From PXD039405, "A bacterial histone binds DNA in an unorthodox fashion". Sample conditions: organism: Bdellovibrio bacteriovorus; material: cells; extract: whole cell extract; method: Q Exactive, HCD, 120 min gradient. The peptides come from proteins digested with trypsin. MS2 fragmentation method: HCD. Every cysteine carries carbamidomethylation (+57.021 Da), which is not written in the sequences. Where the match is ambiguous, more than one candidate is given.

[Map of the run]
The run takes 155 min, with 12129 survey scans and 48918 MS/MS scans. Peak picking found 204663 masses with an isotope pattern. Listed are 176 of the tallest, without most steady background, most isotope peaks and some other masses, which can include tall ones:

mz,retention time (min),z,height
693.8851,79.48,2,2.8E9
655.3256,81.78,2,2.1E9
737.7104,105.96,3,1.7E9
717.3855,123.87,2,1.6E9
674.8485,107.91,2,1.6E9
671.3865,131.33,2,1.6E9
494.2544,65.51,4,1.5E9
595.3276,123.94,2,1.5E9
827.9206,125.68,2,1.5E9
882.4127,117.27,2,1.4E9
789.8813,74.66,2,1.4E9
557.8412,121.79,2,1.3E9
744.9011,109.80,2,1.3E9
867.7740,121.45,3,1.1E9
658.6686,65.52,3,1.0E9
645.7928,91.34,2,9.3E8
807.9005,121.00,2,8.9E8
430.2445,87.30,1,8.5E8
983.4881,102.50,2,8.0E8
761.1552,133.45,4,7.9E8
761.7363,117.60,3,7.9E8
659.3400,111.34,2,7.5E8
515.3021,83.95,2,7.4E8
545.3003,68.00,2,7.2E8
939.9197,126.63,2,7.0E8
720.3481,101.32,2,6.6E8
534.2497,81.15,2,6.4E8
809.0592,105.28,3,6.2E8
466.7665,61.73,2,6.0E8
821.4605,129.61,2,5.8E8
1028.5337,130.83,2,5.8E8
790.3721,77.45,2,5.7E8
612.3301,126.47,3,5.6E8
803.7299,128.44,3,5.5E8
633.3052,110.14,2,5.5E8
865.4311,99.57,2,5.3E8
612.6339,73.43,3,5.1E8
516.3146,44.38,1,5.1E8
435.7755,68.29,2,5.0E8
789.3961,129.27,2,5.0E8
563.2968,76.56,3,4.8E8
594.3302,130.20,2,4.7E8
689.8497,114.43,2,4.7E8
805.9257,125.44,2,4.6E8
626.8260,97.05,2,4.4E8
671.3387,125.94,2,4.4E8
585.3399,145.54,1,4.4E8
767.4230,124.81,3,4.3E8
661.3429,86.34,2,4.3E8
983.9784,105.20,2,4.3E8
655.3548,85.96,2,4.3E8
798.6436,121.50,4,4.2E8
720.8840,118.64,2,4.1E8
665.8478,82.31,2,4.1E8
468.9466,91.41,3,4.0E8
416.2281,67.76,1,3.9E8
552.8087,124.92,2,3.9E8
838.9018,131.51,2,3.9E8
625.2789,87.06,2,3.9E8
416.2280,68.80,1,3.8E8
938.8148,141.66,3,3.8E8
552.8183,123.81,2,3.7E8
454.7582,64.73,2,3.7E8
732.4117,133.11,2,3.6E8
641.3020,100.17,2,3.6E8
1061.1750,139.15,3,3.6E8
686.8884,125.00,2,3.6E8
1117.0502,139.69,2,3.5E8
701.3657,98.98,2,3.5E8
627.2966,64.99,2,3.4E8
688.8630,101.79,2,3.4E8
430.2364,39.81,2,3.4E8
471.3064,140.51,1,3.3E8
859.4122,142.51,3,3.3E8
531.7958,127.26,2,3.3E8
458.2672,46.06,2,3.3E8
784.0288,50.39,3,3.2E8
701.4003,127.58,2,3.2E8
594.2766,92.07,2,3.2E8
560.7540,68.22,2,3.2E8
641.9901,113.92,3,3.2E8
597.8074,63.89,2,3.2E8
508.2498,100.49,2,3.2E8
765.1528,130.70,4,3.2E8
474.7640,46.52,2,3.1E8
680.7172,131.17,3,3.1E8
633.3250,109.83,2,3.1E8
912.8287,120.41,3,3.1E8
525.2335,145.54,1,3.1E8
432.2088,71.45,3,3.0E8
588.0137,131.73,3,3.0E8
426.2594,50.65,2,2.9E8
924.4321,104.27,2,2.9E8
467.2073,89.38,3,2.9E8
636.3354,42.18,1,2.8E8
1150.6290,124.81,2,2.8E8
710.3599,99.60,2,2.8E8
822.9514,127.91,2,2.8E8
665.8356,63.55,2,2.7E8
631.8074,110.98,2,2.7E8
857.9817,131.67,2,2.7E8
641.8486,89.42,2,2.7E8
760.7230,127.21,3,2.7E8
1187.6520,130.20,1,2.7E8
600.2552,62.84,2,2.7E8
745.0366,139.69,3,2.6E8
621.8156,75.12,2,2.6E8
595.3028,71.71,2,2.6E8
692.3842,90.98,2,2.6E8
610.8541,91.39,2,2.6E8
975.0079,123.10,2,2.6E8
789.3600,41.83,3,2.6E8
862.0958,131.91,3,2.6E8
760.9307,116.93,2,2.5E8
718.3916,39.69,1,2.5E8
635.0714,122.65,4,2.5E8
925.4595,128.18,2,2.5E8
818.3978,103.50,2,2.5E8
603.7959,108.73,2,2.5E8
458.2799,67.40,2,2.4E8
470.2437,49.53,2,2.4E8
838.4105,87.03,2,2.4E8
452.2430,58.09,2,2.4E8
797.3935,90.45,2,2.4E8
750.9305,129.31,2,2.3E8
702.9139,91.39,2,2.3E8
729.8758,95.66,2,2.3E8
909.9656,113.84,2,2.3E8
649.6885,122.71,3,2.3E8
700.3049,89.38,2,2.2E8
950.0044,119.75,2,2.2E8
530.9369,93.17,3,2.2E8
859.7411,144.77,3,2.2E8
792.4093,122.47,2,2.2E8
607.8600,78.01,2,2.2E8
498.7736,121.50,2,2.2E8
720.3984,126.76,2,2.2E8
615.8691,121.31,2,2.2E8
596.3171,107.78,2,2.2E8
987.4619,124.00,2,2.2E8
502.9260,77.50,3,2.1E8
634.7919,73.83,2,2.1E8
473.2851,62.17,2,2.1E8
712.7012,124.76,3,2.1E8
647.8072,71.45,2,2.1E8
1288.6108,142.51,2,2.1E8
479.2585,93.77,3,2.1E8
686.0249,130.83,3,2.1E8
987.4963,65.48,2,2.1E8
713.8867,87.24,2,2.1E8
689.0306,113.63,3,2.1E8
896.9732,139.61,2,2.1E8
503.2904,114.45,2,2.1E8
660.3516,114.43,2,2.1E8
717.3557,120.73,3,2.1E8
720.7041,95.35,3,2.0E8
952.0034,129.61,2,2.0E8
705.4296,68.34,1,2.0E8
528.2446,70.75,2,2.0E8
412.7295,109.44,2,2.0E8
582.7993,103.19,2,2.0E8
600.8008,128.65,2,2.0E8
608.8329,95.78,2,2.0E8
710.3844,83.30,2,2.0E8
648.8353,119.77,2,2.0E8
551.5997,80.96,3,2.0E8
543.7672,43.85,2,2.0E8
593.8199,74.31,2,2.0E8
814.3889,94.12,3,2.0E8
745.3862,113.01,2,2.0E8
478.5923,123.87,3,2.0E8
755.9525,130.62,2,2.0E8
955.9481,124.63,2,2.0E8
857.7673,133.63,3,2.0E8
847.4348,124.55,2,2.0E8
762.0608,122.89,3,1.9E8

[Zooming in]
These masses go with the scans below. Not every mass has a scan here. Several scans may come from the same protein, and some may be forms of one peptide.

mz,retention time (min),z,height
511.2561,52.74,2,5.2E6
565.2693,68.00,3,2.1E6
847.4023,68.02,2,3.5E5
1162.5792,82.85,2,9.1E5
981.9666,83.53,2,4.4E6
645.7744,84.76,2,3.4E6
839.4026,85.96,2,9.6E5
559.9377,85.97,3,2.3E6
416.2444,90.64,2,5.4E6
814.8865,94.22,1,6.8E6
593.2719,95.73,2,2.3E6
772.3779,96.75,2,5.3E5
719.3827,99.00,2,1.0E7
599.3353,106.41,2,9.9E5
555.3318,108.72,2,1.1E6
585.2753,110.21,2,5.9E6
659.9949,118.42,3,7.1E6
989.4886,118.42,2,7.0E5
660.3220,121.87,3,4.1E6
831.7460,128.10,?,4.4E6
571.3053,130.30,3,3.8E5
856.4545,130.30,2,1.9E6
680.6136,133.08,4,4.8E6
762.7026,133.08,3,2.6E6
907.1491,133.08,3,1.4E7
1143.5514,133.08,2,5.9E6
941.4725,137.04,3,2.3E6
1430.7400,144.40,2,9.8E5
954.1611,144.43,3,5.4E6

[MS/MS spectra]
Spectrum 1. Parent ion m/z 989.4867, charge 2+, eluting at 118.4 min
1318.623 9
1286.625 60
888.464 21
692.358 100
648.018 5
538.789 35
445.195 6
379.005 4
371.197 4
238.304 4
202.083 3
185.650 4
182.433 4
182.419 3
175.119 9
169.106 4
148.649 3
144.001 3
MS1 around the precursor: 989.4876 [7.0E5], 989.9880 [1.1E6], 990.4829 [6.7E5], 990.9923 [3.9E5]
Interpreted peaks: 175.119 = y1 +R, 692.358 = y5, 538.789 = y8(2+) +IRD, 888.464 = y15(2+), 445.195 = b4, 1286.625 = b12, 1318.623 = y11-17
Putative IDs:
  SDIEVVSGDIRDPFLCR [0.90]

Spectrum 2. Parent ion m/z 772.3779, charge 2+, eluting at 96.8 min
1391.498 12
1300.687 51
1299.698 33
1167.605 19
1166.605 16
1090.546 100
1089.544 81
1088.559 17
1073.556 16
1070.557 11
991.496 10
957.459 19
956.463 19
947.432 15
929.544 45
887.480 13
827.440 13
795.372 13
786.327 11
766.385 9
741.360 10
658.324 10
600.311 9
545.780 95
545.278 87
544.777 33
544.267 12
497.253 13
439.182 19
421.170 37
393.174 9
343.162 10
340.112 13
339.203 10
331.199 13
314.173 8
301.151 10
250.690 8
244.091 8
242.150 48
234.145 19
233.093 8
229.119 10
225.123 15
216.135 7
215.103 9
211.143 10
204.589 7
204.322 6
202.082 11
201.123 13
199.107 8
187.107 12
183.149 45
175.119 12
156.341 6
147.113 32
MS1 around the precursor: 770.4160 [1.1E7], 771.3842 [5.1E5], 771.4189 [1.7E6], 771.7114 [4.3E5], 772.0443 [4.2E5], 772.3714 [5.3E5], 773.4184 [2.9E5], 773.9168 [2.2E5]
Interpreted peaks: -
Putative IDs: unknown

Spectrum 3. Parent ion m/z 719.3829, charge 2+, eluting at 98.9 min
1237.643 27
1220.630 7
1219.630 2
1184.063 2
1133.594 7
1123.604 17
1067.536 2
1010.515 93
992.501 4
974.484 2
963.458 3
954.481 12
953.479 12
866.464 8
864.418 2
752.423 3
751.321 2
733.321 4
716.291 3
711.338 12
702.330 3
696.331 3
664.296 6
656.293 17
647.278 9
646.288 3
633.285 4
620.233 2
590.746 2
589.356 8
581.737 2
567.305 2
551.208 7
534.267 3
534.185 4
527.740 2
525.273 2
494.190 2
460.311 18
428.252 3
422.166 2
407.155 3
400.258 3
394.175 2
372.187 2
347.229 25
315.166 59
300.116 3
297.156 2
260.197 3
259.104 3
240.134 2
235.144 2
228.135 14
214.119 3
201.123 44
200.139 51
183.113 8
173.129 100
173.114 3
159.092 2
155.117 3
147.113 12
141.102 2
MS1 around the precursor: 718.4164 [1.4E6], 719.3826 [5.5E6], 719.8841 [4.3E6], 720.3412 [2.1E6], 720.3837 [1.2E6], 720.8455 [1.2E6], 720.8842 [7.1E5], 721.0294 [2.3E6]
Interpreted peaks: 147.113 = y1 +K, 260.197 = y2 +I, 347.229 = y3 +S, 460.311 = y4 +I, 589.356 = y5 +E, 752.423 = y6 +Y, 866.464 = y7 +N, 1010.515 = y9 +GS, 1123.604 = y10 +I, 1237.643 = y11 +N, 201.123 = b2 +TV, 315.166 = b3 +N, 428.252 = b4 +I, 992.501 = y9-18, 1219.630 = y11-18, 183.113 = b2-18, 297.156 = b3-18, 173.129 = a2, 400.258 = a4, 200.139 = int. NI-28, 214.119 = int. VN, 228.135 = int. NI, 259.104 = int. GSN, 372.187 = int. NIGS, 407.155 = int. NYE, 422.166 = int. GSNY, 494.190 = int. SNYE
Putative IDs:
  TVNIGSNYEISIK [0.99]

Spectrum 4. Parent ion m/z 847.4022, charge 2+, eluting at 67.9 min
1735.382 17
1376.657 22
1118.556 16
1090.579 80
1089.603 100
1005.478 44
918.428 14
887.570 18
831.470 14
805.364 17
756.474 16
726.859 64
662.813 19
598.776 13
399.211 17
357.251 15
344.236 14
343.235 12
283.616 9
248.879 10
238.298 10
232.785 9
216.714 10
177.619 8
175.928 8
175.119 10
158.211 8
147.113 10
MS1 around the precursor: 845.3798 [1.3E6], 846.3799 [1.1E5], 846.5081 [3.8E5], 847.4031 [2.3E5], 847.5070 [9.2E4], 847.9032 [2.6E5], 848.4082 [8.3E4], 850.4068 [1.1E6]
Interpreted peaks: 175.119 = y1 +R, 399.211 = y3 +SH, 805.364 = y6 +QYD, 918.428 = y7 +I, 1005.478 = y8 +S, 1118.556 = y9 +I, 1376.657 = y12 +GSN
Putative IDs:
  GIM[Oxidation]GSNISIQYDSHR [0.99]

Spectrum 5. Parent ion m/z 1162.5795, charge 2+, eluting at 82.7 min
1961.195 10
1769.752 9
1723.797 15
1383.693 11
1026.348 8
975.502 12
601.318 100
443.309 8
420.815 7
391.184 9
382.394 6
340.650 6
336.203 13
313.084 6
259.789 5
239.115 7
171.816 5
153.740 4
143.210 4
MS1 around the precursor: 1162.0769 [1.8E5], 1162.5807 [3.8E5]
Interpreted peaks: 391.184 = y3 +DEK, 601.318 = y5 +PI, 1383.693 = y12, 336.203 = b3 +VVH, 239.115 = int. HT
Putative IDs:
  VVHTSTSEVYGTAQYVPIDEK with an M+1 precursor [0.60]
  other [0.40]

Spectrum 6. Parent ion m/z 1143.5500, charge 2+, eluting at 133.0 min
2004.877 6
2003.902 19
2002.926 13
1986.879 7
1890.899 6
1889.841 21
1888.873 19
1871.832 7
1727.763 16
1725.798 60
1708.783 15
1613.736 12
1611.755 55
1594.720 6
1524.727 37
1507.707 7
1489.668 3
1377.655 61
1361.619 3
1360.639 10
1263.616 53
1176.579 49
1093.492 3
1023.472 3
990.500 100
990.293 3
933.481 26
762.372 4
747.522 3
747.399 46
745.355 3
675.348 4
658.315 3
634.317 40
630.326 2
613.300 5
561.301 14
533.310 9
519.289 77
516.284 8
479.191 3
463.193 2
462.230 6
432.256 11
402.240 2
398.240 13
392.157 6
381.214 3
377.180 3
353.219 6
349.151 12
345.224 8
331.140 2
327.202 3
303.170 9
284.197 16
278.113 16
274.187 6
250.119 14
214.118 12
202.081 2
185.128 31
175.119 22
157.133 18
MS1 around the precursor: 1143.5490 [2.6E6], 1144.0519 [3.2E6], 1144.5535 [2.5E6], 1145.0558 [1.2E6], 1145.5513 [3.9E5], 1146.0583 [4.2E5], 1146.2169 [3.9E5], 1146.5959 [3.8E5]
Interpreted peaks: 175.119 = y1 +R, 274.187 = y2 +V, 345.224 = y3 +A, 432.256 = y4 +S, 519.289 = y5 +S, 634.317 = y6 +D, 747.399 = y7 +L, 933.481 = y8 +W, 990.500 = y9 +G, 1176.579 = y10 +W, 1263.616 = y11 +S, 1377.655 = y12 +N, 1524.727 = y13 +F, 1611.755 = y14 +S, 1725.798 = y15 +N, 1888.873 = y16 +Y, 185.128 = b2 +AL, 284.197 = b3 +V, 398.240 = b4 +N, 561.301 = b5 +Y, 675.348 = b6 +N, 762.372 = b7 +S, 1360.639 = y12-17, 1507.707 = y13-17, 1594.720 = y14-17, 1708.783 = y15-17, 1871.832 = y16-17, 381.214 = b4-17, 658.315 = b6-17, 745.355 = b7-17, 1093.492 = b10-17, 157.133 = a2, 533.310 = a5, 202.081 = int. NS, 214.118 = int. VN, 250.119 = int. NY-28, 278.113 = int. NY, 327.202 = int. LVN, 331.140 = int. SWG, 349.151 = int. NSF, 377.180 = int. VNY, 392.157 = int. NYN, 463.193 = int. NSFN, 479.191 = int. NYNS
Putative IDs:
  ALVNYNSFNSWGWLDSSAVR [0.99]

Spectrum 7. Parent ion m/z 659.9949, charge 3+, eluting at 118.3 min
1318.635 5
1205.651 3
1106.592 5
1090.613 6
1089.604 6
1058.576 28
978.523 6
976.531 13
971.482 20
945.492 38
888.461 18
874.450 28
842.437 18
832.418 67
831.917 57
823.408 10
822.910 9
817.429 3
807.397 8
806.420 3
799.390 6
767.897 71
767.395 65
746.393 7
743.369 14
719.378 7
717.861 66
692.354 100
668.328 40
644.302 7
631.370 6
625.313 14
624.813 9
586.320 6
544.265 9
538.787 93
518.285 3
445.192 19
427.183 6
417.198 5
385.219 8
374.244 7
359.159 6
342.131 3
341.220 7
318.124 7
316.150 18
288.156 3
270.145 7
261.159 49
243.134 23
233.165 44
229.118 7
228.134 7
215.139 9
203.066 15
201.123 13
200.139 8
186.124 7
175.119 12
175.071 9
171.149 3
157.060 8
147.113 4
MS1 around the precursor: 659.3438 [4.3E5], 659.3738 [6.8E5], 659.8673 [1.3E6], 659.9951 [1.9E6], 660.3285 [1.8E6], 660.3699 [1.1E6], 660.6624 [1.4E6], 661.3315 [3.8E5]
Same neutral mass as scan 1, at another charge and at about the same time. Recurring here: scan 1's b4, y1, y5, y8(2+) and y15(2+).
Interpreted peaks: 175.119 = y1 +R, 692.354 = y5, 538.787 = y8(2+) +IRD, 624.813 = y10(2+) +GD, 668.328 = y11(2+) +S, 717.861 = y12(2+) +V, 767.395 = y13(2+) +V, 831.917 = y14(2+) +E, 888.461 = y15(2+) +I, 203.066 = b2 +SD, 316.150 = b3 +I, 445.192 = b4 +E, 544.265 = b5 +V, 318.124 = y2-17, 822.910 = y14-18(2+), 823.408 = y14-17(2+), 427.183 = b4-18, 625.313 = b6-18, 175.071 = a2, 288.156 = a3, 417.198 = a4, 201.123 = int. DI-28, 215.139 = int. IE-28, 229.118 = int. DI, 243.134 = int. IE, 359.159 = int. VSGD, 385.219 = int. DIR, 767.897 = y13(2+) 13C, 832.418 = y14(2+) 13C
Putative IDs:
  SDIEVVSGDIRDPFLCR [0.99]
Likely also present: IFIAGADIEEIK [z=2] - 147.113 = y1, 261.159 = b2, 374.244 = b3, 518.285 = y4, 631.370 = y5, 746.393 = y6, 817.429 = y7, 874.450 = y8, 945.492 = y9, 1058.576 = y10

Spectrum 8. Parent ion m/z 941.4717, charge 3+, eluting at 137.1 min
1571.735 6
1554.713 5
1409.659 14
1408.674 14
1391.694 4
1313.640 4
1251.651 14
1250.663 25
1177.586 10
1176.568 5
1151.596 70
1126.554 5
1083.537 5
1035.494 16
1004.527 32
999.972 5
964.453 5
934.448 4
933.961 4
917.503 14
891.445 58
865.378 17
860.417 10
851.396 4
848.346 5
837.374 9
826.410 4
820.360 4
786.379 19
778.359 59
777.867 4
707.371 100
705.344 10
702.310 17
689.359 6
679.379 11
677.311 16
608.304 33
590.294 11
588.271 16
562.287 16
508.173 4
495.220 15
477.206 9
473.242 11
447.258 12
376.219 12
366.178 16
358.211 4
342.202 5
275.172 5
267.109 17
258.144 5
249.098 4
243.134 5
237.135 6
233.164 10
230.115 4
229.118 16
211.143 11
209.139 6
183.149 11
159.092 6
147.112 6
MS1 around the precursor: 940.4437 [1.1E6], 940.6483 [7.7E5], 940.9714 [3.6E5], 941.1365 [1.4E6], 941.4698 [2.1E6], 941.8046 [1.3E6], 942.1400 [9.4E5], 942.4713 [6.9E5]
Interpreted peaks: 147.112 = y1 +K, 275.172 = y2 +Q, 376.219 = y3 +T, 447.258 = y4 +A, 562.287 = y5 +D, 677.311 = y6 +D, 778.359 = y7 +T, 891.445 = y8 +L, 1004.527 = y9 +I, 1151.596 = y10 +F, 1250.663 = y11 +V, 267.109 = b2 +EH, 366.178 = b3 +V, 495.220 = b4 +E, 608.304 = b5 +L, 707.371 = b6 +V, 917.503 = b8 +PI, 1408.674 = b12, 1571.735 = b13 +Y, 786.379 = b13(2+), 258.144 = y2-17, 358.211 = y3-18, 249.098 = b2-18, 477.206 = b4-18, 590.294 = b5-18, 689.359 = b6-18, 1554.713 = b13-17, 777.867 = b13-17(2+), 679.379 = a6, 183.149 = int. PI-28, 209.139 = int. HV-28, 211.143 = int. PI, 229.118 = int. VE, 230.115 = int. TQ, 237.135 = int. HV, 243.134 = int. EL, 342.202 = int. VEL, 473.242 = int. PIFD, 588.271 = int. PIFDD, 702.310 = int. PIFDDN
Putative IDs:
  EHVELVPIFDDNYVFILTDDATQK with an M+1 precursor [0.99]

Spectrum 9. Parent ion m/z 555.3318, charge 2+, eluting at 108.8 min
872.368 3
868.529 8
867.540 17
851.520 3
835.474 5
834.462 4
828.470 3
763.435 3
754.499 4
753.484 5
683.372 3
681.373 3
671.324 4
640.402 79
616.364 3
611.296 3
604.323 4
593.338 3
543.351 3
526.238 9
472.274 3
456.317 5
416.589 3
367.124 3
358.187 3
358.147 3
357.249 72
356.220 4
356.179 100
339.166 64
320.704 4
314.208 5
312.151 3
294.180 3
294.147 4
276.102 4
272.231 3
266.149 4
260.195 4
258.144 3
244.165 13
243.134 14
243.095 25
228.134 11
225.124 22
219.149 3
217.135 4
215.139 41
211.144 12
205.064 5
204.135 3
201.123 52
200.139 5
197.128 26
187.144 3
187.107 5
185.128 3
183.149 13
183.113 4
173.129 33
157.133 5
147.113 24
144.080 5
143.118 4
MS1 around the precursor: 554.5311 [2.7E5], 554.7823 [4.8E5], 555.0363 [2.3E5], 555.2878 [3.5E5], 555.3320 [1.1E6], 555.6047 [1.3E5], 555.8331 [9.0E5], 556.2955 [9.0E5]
Interpreted peaks: 147.113 = y1 +K, 260.195 = y2 +L, 357.249 = y3 +P, 456.317 = y4 +V, 543.351 = y5 +S, 640.402 = y6 +P, 320.704 = y6(2+), 753.484 = y7 +L, 243.134 = b2 +EL, 225.124 = b2-18, 339.166 = b3-18, 215.139 = a2, 183.149 = int. LP-28, 187.107 = int. SV, 197.128 = int. VP, 200.139 = int. LN-28, 211.144 = int. LP, 228.134 = int. LN
Putative IDs:
  ELNLPSVPLK [0.95]

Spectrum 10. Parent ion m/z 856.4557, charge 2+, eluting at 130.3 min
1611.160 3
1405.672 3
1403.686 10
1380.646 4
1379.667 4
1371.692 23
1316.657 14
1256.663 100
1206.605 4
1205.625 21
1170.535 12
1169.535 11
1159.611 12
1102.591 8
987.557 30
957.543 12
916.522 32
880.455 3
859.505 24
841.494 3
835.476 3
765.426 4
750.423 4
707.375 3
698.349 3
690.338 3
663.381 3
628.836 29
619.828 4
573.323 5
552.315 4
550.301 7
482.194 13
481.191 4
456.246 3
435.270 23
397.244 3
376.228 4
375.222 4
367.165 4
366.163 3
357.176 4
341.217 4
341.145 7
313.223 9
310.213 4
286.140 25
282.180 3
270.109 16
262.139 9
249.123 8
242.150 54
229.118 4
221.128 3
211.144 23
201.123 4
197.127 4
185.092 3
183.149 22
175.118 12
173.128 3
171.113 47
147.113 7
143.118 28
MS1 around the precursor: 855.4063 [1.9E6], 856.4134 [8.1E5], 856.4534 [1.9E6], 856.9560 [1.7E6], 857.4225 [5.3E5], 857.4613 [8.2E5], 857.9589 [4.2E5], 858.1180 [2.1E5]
Interpreted peaks: 175.118 = y1 +R, 435.270 = y3 +FL, 550.301 = y4 +D, 663.381 = y5 +I, 859.505 = y7 +PV, 916.522 = y8 +G, 987.557 = y9 +A, 1102.591 = y10 +D, 1159.611 = y11 +G, 1256.663 = y12 +P, 628.836 = y12(2+), 1371.692 = y13 +D, 171.113 = b2 +AV, 242.150 = b3 +A, 341.217 = b4 +V, 456.246 = b5 +D, 841.494 = y7-18, 619.828 = y12-18(2+), 143.118 = a2, 313.223 = a4, 197.127 = int. PV, 201.123 = int. ID-28, 229.118 = int. ID, 270.109 = int. DPG, 286.140 = int. AVD, 310.213 = int. PVI, 341.145 = int. PGDA
Putative IDs:
  AVAVDPGDAGPVIDFLR [0.99]

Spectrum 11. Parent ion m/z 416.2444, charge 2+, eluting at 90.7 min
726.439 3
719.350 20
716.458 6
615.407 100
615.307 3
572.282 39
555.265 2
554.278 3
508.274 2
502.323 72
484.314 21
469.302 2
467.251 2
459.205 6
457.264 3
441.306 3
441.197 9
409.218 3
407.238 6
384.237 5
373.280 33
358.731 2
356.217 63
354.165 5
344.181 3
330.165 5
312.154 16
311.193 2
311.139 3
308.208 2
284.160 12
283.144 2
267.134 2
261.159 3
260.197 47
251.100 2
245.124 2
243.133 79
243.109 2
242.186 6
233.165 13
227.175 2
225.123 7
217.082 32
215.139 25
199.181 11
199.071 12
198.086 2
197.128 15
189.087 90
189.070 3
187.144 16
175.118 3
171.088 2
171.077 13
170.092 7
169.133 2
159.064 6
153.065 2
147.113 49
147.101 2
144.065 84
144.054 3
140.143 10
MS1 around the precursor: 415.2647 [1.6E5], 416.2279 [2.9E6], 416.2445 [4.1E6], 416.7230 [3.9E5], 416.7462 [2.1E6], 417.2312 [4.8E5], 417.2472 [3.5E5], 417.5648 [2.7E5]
Interpreted peaks: 147.113 = y1 +K, 260.197 = y2 +I, 373.280 = y3 +L, 502.323 = y4 +E, 615.407 = y5 +L, 308.208 = y5(2+), 716.458 = y6 +T, 358.731 = y6(2+), 217.082 = b2 +DT, 330.165 = b3 +L, 459.205 = b4 +E, 242.186 = y2-18, 484.314 = y4-18, 199.071 = b2-18, 312.154 = b3-18, 441.197 = b4-18, 554.278 = b5-18, 189.087 = a2, 407.238 = p-18(2+), 187.144 = int. TL-28, 197.128 = int. TL-18, 199.181 = int. LI-28, 215.139 = int. TL, 225.123 = int. LE-18, 227.175 = int. LI, 243.133 = int. LE, 344.181 = int. TLE, 356.217 = int. LEL, 457.264 = int. TLEL, 469.302 = int. LELI
Putative IDs:
  DTLELIK [0.70]
  DTIEILK [0.25]

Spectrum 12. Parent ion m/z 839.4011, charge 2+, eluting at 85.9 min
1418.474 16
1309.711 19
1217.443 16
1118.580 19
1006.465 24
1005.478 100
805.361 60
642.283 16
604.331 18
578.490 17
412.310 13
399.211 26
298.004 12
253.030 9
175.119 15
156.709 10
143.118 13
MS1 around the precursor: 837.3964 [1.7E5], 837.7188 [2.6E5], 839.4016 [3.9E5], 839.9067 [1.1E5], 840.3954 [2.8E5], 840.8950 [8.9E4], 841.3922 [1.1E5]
Compared with scan 4, this peptide measures about 16.00 Da lighter. The peaks in common include that scan's y1, y3, y6 and y8.
Interpreted peaks: 175.119 = y1 +R, 399.211 = y3 +SH, 805.361 = y6 +QYD, 1005.478 = y8 +SI, 143.118 = a2
Putative IDs:
  GIMGSNISIQYDSHR [0.90]

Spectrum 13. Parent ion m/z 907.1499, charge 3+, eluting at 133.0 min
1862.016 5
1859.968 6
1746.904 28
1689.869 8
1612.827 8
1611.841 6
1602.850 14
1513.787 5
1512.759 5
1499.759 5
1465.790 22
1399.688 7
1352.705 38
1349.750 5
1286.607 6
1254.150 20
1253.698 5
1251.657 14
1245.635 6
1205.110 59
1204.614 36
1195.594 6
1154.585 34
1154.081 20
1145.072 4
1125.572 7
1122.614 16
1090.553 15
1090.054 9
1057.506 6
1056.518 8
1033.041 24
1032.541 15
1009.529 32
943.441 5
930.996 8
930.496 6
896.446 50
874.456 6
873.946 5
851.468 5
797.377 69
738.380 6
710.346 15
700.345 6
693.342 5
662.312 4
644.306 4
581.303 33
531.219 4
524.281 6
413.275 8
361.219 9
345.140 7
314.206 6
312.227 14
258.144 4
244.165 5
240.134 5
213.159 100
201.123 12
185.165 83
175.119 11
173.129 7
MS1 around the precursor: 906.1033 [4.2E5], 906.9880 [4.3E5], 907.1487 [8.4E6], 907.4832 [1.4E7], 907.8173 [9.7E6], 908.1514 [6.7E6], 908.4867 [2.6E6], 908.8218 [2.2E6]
Interpreted peaks: 175.119 = y1 +R, 361.219 = y3 +SV, 524.281 = y4 +Y, 581.303 = y5 +G, 710.346 = y6 +E, 797.377 = y7 +S, 896.446 = y8 +V, 1009.529 = y9 +L, 1122.614 = y10 +L, 1251.657 = y11 +E, 1352.705 = y12 +T, 1465.790 = y13 +L, 1602.850 = y14 +H, 1689.869 = y15 +S, 1746.904 = y16 +G, 873.946 = y16(2+), 1859.968 = y17 +I, 930.496 = y17(2+), 1032.541 = y19(2+) +GF, 1090.054 = y20(2+) +D, 1125.572 = y21(2+) +A, 1154.081 = y22(2+) +G, 1204.614 = y23(2+) +T, 1254.150 = y24(2+) +V, 213.159 = b2 +VL, 312.227 = b3 +V, 413.275 = b4 +T, 1145.072 = y22-18(2+), 1195.594 = y23-18(2+), 1245.635 = y24-17(2+), 185.165 = a2, 173.129 = int. VT-28, 201.123 = int. VT, 240.134 = int. VTG-18, 258.144 = int. VTG, 314.206 = int. LVT, 345.140 = int. TGAD, 874.456 = y16(2+) 13C, 930.996 = y17(2+) 13C, 1033.041 = y19(2+) 13C, 1090.553 = y20(2+) 13C, 1154.585 = y22(2+) 13C, 1205.110 = y23(2+) 13C
Putative IDs:
  VLVTGADGFIGSHLTELLVSEGYSVR [0.99]

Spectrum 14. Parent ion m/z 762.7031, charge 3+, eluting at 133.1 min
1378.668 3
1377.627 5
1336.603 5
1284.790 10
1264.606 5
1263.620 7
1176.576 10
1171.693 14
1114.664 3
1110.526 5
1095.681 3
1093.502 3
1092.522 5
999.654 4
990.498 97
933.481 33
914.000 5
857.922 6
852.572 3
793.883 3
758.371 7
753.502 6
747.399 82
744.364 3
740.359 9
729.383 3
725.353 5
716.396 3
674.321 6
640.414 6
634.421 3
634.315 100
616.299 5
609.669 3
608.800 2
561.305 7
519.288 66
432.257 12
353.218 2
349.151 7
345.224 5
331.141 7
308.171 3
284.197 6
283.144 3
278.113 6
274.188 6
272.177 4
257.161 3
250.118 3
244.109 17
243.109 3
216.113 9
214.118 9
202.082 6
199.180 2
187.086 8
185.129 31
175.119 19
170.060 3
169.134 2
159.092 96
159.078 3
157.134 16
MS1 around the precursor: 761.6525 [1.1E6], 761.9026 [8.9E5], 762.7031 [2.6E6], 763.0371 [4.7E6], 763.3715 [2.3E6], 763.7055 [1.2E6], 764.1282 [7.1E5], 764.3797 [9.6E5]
The same neutral mass as scan 6, in a different charge state and at about the same time. The peaks in common include that scan's y4, y5, y6, y7, y8, y9, y10 and y11.
Interpreted peaks: 175.119 = y1 +R, 274.188 = y2 +V, 345.224 = y3 +A, 432.257 = y4 +S, 519.288 = y5 +S, 634.315 = y6 +D, 747.399 = y7 +L, 933.481 = y8 +W, 990.498 = y9 +G, 1176.576 = y10 +W, 1263.620 = y11 +S, 185.129 = b2 +AL, 284.197 = b3 +V, 561.305 = b5 +NY, 1110.526 = b10, 257.161 = y2-17, 616.299 = y6-18, 729.383 = y7-18, 744.364 = b7-18, 1092.522 = b10-18, 1093.502 = b10-17, 1336.603 = b12-17, 157.134 = a2, 159.078 = int. SA, 202.082 = int. NS, 214.118 = int. VN, 216.113 = int. WG-28, 244.109 = int. WG, 250.118 = int. NY-28, 278.113 = int. NY, 331.141 = int. SWG, 349.151 = int. NSF, 159.092 = imm. W
Putative IDs:
  ALVNYNSFNSWGWLDSSAVR [0.99]

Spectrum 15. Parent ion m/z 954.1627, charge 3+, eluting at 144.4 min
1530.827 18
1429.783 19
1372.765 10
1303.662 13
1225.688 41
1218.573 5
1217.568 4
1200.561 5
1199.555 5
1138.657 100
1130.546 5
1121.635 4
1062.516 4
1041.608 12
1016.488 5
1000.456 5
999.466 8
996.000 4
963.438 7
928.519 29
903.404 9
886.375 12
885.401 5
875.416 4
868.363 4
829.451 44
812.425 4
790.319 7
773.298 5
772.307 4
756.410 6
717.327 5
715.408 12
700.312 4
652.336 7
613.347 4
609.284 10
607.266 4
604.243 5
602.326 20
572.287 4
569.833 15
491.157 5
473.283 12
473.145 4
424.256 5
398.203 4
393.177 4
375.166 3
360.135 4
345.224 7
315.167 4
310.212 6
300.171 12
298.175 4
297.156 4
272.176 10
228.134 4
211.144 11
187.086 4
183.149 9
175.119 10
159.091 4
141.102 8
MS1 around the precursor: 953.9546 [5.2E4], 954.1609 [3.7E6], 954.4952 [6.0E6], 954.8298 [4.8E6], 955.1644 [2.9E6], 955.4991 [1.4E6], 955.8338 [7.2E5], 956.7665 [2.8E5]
Interpreted peaks: 175.119 = y1 +R, 345.224 = y3 +GL, 473.283 = y4 +Q, 602.326 = y5 +E, 715.408 = y6 +I, 829.451 = y7 +N, 928.519 = y8 +V, 1041.608 = y9 +L, 1138.657 = y10 +P, 569.833 = y10(2+), 1225.688 = y11 +S, 613.347 = y11(2+), 1372.765 = y12 +F, 1429.783 = y13 +G, 1530.827 = y14 +T, 300.171 = b2 +LW, 790.319 = b6, 903.404 = b7 +L, 1016.488 = b8 +I, 1217.568 = b10 +NS, 812.425 = y7-17, 1121.635 = y10-17, 772.307 = b6-18, 773.298 = b6-17, 885.401 = b7-18, 886.375 = b7-17, 999.466 = b8-17, 1199.555 = b10-18, 272.176 = a2, 183.149 = int. PL-28, 211.144 = int. PL, 228.134 = int. IN, 297.156 = int. INS-18, 298.175 = int. SPL, 310.212 = int. PLV, 315.167 = int. INS, 393.177 = int. TGFS, 424.256 = int. PLVN, 491.157 = int. CDNT, 159.091 = imm. W, 1200.561 = b10-18 13C
Putative IDs:
  LWCDNTLINSLTGFSPLVNIEQGLR [0.99]

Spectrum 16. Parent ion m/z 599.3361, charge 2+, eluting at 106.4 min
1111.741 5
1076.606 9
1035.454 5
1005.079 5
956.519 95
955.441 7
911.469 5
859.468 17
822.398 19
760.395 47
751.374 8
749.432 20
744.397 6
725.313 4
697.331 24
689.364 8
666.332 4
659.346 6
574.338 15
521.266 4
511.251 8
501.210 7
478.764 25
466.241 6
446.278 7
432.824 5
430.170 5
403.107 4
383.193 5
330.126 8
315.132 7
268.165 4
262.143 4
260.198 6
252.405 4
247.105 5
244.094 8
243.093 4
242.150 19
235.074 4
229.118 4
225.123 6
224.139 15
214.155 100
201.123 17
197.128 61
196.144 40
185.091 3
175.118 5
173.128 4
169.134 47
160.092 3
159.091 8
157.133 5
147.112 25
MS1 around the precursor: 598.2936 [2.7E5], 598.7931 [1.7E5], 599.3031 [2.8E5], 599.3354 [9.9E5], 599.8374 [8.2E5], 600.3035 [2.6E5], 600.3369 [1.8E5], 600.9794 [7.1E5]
Interpreted peaks: 147.112 = y1 +K, 260.198 = y2 +L, 446.278 = y3 +W, 574.338 = y4 +Q, 689.364 = y5 +D, 760.395 = y6 +A, 859.468 = y7 +V, 956.519 = y8 +P, 478.764 = y8(2+), 242.150 = b2 +QI, 224.139 = b2-18, 225.123 = b2-17, 214.155 = a2, 169.134 = int. PV-28, 197.128 = int. PV, 244.094 = int. DQ, 268.165 = int. PVA, 315.132 = int. ADQ, 383.193 = int. PVAD, 430.170 = int. DQW, 501.210 = int. ADQW, 511.251 = int. PVADQ, 697.331 = int. PVADQW, 159.091 = imm. W
Putative IDs:
  QIPVADQWLK [0.99]

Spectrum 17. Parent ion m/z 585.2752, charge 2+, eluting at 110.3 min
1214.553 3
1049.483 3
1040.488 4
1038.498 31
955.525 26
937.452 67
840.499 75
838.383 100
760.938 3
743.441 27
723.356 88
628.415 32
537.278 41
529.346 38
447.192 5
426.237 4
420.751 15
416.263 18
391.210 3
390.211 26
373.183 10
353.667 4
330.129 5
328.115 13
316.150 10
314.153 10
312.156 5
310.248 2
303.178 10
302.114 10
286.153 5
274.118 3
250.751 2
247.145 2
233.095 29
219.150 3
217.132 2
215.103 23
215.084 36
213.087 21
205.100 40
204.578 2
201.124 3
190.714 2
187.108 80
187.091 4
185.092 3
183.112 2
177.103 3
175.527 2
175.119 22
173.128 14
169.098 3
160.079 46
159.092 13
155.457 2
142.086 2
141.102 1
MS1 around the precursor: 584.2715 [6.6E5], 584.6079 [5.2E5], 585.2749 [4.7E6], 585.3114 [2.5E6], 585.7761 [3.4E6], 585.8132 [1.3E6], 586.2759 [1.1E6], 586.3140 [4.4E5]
Interpreted peaks: 175.119 = y1 +R, 303.178 = y2 +Q, 390.211 = y3 +S, 537.278 = y4 +F, 723.356 = y5 +W, 838.383 = y6 +D, 937.452 = y7 +V, 1038.498 = y8 +T, 233.095 = b2 +MT, 447.192 = b4 +VD, 286.153 = y2-17, 373.183 = y3-17, 353.667 = y5-17(2+), 215.084 = b2-18, 314.153 = b3-18, 205.100 = a2, 173.128 = int. TV-28, 183.112 = int. TV-18, 201.124 = int. TV, 274.118 = int. DW-28, 302.114 = int. DW, 316.150 = int. TVD, 159.092 = imm. W
Putative IDs:
  MTVDWFSQR [0.99]
Likely also present: DVDPDVLLQR [z=2] - 215.103 = b2, 330.129 = b3, 416.263 = y3, 529.346 = y4, 628.415 = y5, 743.441 = y6, 840.499 = y7, 955.525 = y8

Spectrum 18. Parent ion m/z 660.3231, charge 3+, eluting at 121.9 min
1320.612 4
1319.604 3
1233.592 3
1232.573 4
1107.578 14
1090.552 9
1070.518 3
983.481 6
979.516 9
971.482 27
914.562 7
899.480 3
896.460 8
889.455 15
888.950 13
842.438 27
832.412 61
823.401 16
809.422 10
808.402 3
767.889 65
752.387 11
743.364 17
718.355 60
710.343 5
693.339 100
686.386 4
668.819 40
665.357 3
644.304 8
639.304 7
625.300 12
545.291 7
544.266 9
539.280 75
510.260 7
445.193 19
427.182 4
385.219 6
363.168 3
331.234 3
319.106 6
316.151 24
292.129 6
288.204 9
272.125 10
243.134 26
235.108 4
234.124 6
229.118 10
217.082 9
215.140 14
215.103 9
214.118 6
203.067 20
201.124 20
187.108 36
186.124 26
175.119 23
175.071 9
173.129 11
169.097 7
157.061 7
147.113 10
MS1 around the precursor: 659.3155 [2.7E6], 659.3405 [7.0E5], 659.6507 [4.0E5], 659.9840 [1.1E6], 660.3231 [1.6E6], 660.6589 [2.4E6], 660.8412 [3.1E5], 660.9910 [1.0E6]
Interpreted peaks: -
Putative IDs: no peptide assigned

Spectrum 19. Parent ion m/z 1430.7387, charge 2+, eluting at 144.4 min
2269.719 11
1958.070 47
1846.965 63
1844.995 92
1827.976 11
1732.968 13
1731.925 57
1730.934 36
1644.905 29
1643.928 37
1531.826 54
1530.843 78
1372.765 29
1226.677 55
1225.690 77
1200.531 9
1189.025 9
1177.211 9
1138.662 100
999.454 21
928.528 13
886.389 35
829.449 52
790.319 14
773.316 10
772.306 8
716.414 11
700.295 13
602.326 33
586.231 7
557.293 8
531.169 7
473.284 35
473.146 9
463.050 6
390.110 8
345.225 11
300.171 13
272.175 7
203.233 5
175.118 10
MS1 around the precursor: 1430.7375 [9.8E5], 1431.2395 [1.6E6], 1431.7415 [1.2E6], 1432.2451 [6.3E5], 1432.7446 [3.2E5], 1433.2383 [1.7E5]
The same neutral mass as scan 15, at another charge and at about the same time. Shared peaks include scan 15's y4, y5, y7, y8, y10, y11, y12 and y14.
Interpreted peaks: 175.118 = y1 +R, 345.225 = y3 +GL, 473.284 = y4 +Q, 602.326 = y5 +E, 829.449 = y7 +NI, 928.528 = y8 +V, 1138.662 = y10 +PL, 1225.690 = y11 +S, 1372.765 = y12 +F, 1530.843 = y14 +TG, 1643.928 = y15 +L, 1730.934 = y16 +S, 1844.995 = y17 +N, 1958.070 = y18 +I, 300.171 = b2 +LW, 790.319 = b6, 1827.976 = y17-17, 772.306 = b6-18, 886.389 = b7-17, 999.454 = b8-17, 1200.531 = b10-17, 272.175 = a2, 390.110 = int. CDN, 1731.925 = y16 13C
Putative IDs:
  LWCDNTLINSLTGFSPLVNIEQGLR [0.99]

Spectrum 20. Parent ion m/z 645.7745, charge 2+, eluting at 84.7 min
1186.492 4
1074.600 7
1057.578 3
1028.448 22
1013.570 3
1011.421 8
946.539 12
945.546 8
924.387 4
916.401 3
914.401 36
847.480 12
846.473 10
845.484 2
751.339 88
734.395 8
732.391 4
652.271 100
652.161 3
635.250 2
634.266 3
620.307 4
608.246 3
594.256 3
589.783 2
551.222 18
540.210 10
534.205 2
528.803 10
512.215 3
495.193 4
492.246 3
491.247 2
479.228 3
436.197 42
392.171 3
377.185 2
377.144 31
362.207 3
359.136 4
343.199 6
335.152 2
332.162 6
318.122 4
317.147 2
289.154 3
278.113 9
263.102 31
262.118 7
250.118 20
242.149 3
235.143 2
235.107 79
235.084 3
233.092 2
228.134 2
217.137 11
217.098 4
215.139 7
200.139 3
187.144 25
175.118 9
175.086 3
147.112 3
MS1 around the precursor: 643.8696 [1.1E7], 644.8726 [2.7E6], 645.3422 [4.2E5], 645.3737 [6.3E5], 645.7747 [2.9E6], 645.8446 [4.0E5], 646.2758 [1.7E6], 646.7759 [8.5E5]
Interpreted peaks: 175.118 = y1 +R, 335.152 = y2 +C, 436.197 = y3 +T, 551.222 = y4 +D, 652.271 = y5 +T, 751.339 = y6 +V, 914.401 = y7 +Y, 1028.448 = y8 +N, 263.102 = b2 +DF, 377.144 = b3 +N, 540.210 = b4 +Y, 318.122 = y2-17, 634.266 = y5-18, 635.250 = y5-17, 1011.421 = y8-17, 359.136 = b3-18, 235.107 = a2, 512.215 = a4, 250.118 = int. NY-28, 262.118 = int. FN, 278.113 = int. NY
Putative IDs:
  DFNYVTDTCR [0.99]

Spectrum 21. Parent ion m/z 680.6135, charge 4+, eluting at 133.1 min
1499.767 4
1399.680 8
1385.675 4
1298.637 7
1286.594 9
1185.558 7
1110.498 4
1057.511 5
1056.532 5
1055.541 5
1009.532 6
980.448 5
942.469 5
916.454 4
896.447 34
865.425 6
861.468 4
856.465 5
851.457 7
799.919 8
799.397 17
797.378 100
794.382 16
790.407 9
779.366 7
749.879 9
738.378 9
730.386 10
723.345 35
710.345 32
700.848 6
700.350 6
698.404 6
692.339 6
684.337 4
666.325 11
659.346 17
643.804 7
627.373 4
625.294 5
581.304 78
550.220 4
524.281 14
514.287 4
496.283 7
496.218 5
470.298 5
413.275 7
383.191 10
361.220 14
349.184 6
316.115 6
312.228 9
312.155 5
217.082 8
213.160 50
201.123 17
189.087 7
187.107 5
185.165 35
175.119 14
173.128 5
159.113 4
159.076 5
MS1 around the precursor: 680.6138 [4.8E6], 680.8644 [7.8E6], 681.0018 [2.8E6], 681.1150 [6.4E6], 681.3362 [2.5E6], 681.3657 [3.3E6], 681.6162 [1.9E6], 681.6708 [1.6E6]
The same neutral mass as scan 13, in a different charge state and at about the same time. The peaks in common include scan 13's y1, y3, y4, y5, y6, y7, y8 and y9.
Interpreted peaks: 175.119 = y1 +R, 361.220 = y3 +SV, 524.281 = y4 +Y, 581.304 = y5 +G, 710.345 = y6 +E, 797.378 = y7 +S, 896.447 = y8 +V, 1009.532 = y9 +L, 213.160 = b2 +VL, 312.228 = b3 +V, 413.275 = b4 +T, 470.298 = b5 +G, 692.339 = y6-18, 779.366 = y7-18, 790.407 = b16-18(2+), 185.165 = a2, 159.076 = int. TG, 159.113 = int. VS-28, 173.128 = int. VT-28, 187.107 = int. VS, 189.087 = int. SE-28, 201.123 = int. VT, 217.082 = int. SE
Putative IDs:
  VLVTGADGFIGSHLTELLVSEGYSVR [0.90]

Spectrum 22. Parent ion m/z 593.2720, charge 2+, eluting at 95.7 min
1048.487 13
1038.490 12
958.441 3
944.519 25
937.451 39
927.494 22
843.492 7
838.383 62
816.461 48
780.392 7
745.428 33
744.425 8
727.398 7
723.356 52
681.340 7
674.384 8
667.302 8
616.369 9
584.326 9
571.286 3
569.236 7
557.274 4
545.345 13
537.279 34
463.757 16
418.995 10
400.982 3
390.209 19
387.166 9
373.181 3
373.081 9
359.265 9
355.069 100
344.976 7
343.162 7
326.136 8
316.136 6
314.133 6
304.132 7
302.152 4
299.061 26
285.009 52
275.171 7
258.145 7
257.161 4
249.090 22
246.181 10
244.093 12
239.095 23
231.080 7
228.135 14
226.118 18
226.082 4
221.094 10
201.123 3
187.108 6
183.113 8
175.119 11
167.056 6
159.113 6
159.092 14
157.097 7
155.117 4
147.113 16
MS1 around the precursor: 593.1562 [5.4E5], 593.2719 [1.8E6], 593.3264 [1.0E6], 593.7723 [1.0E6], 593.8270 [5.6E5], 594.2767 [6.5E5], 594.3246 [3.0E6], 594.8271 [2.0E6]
Relative to scan 17, the neutral mass is about 15.99 Da heavier. Recurring here: that scan's y1, y3, y4, y5, y6, y7 and y8. Moved by the same mass: scan 17's b2 to 249.090.
Interpreted peaks: 175.119 = y1 +R, 390.209 = y3 +SQ, 537.279 = y4 +F, 723.356 = y5 +W, 838.383 = y6 +D, 937.451 = y7 +V, 1038.490 = y8 +T, 249.090 = b2 +M[Oxidation]T, 373.181 = y3-17, 231.080 = b2-18, 221.094 = a2, 159.092 = imm. W
Putative IDs:
  M[Oxidation]TVDWFSQR [0.99]
Likely also present: QDVVQDLIQK [z=2] - 147.113 = y1, 244.093 = b2, 275.171 = y2, 343.162 = b3, 616.369 = y5, 744.425 = y6, 843.492 = y7

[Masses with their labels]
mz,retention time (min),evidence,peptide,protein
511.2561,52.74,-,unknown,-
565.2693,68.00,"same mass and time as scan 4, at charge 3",GIM[Oxidation]GSNISIQYDSHR,Probable UDP-glucose 4-epimerase (Q6MMF5)
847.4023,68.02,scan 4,GIM[Oxidation]GSNISIQYDSHR,Probable UDP-glucose 4-epimerase (Q6MMF5)
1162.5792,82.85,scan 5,VVHTSTSEVYGTAQYVPIDEK with an M+1 precursor (uncertain),"Probable UDP-glucose 4-epimerase (Q6MMF5), if the peptide is right"
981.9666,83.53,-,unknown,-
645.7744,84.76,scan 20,DFNYVTDTCR,Probable UDP-glucose 4-epimerase (Q6MMF5)
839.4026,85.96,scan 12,GIMGSNISIQYDSHR,Probable UDP-glucose 4-epimerase (Q6MMF5)
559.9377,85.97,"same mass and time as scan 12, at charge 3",GIMGSNISIQYDSHR,Probable UDP-glucose 4-epimerase (Q6MMF5)
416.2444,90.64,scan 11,DTLELIK (I or L uncertain),Probable UDP-glucose 4-epimerase (Q6MMF5)
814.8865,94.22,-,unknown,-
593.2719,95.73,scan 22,M[Oxidation]TVDWFSQR,Probable UDP-glucose 4-epimerase (Q6MMF5)
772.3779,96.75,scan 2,unknown,-
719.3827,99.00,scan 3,TVNIGSNYEISIK,Probable UDP-glucose 4-epimerase (Q6MMF5)
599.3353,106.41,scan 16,QIPVADQWLK,gloB
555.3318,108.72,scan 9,ELNLPSVPLK,gloB
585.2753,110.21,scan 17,MTVDWFSQR,Probable UDP-glucose 4-epimerase (Q6MMF5)
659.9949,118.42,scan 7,SDIEVVSGDIRDPFLCR,Probable UDP-glucose 4-epimerase (Q6MMF5)
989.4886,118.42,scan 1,SDIEVVSGDIRDPFLCR,Probable UDP-glucose 4-epimerase (Q6MMF5)
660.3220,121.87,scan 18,unknown,-
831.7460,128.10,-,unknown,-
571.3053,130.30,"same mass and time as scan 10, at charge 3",AVAVDPGDAGPVIDFLR,gloB
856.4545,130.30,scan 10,AVAVDPGDAGPVIDFLR,gloB
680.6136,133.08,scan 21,VLVTGADGFIGSHLTELLVSEGYSVR,Probable UDP-glucose 4-epimerase (Q6MMF5)
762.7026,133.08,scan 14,ALVNYNSFNSWGWLDSSAVR,Probable UDP-glucose 4-epimerase (Q6MMF5)
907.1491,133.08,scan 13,VLVTGADGFIGSHLTELLVSEGYSVR,Probable UDP-glucose 4-epimerase (Q6MMF5)
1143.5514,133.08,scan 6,ALVNYNSFNSWGWLDSSAVR,Probable UDP-glucose 4-epimerase (Q6MMF5)
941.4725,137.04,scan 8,EHVELVPIFDDNYVFILTDDATQK with an M+1 precursor,gloB
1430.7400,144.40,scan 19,LWCDNTLINSLTGFSPLVNIEQGLR,Probable UDP-glucose 4-epimerase (Q6MMF5)
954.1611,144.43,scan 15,LWCDNTLINSLTGFSPLVNIEQGLR,Probable UDP-glucose 4-epimerase (Q6MMF5)

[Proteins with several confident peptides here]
- Scans 1, 3, 4, 6, 7, 11, 12, 13, 14, 15, 17, 19, 20, 21 and 22: 9 peptides of Probable UDP-glucose 4-epimerase (Bd1678, Q6MMF5). These scans cover residues 5-67, 212-221, 236-270 and 281-314 of its 327 residues. Scan 5 may belong here too.
- Scans 8, 9, 10 and 16: 4 peptides of Hydroxyacylglutathione hydrolase (gloB, Q6ML19). These scans cover residues 5-45, 87-96 and 213-222 of its 251 residues.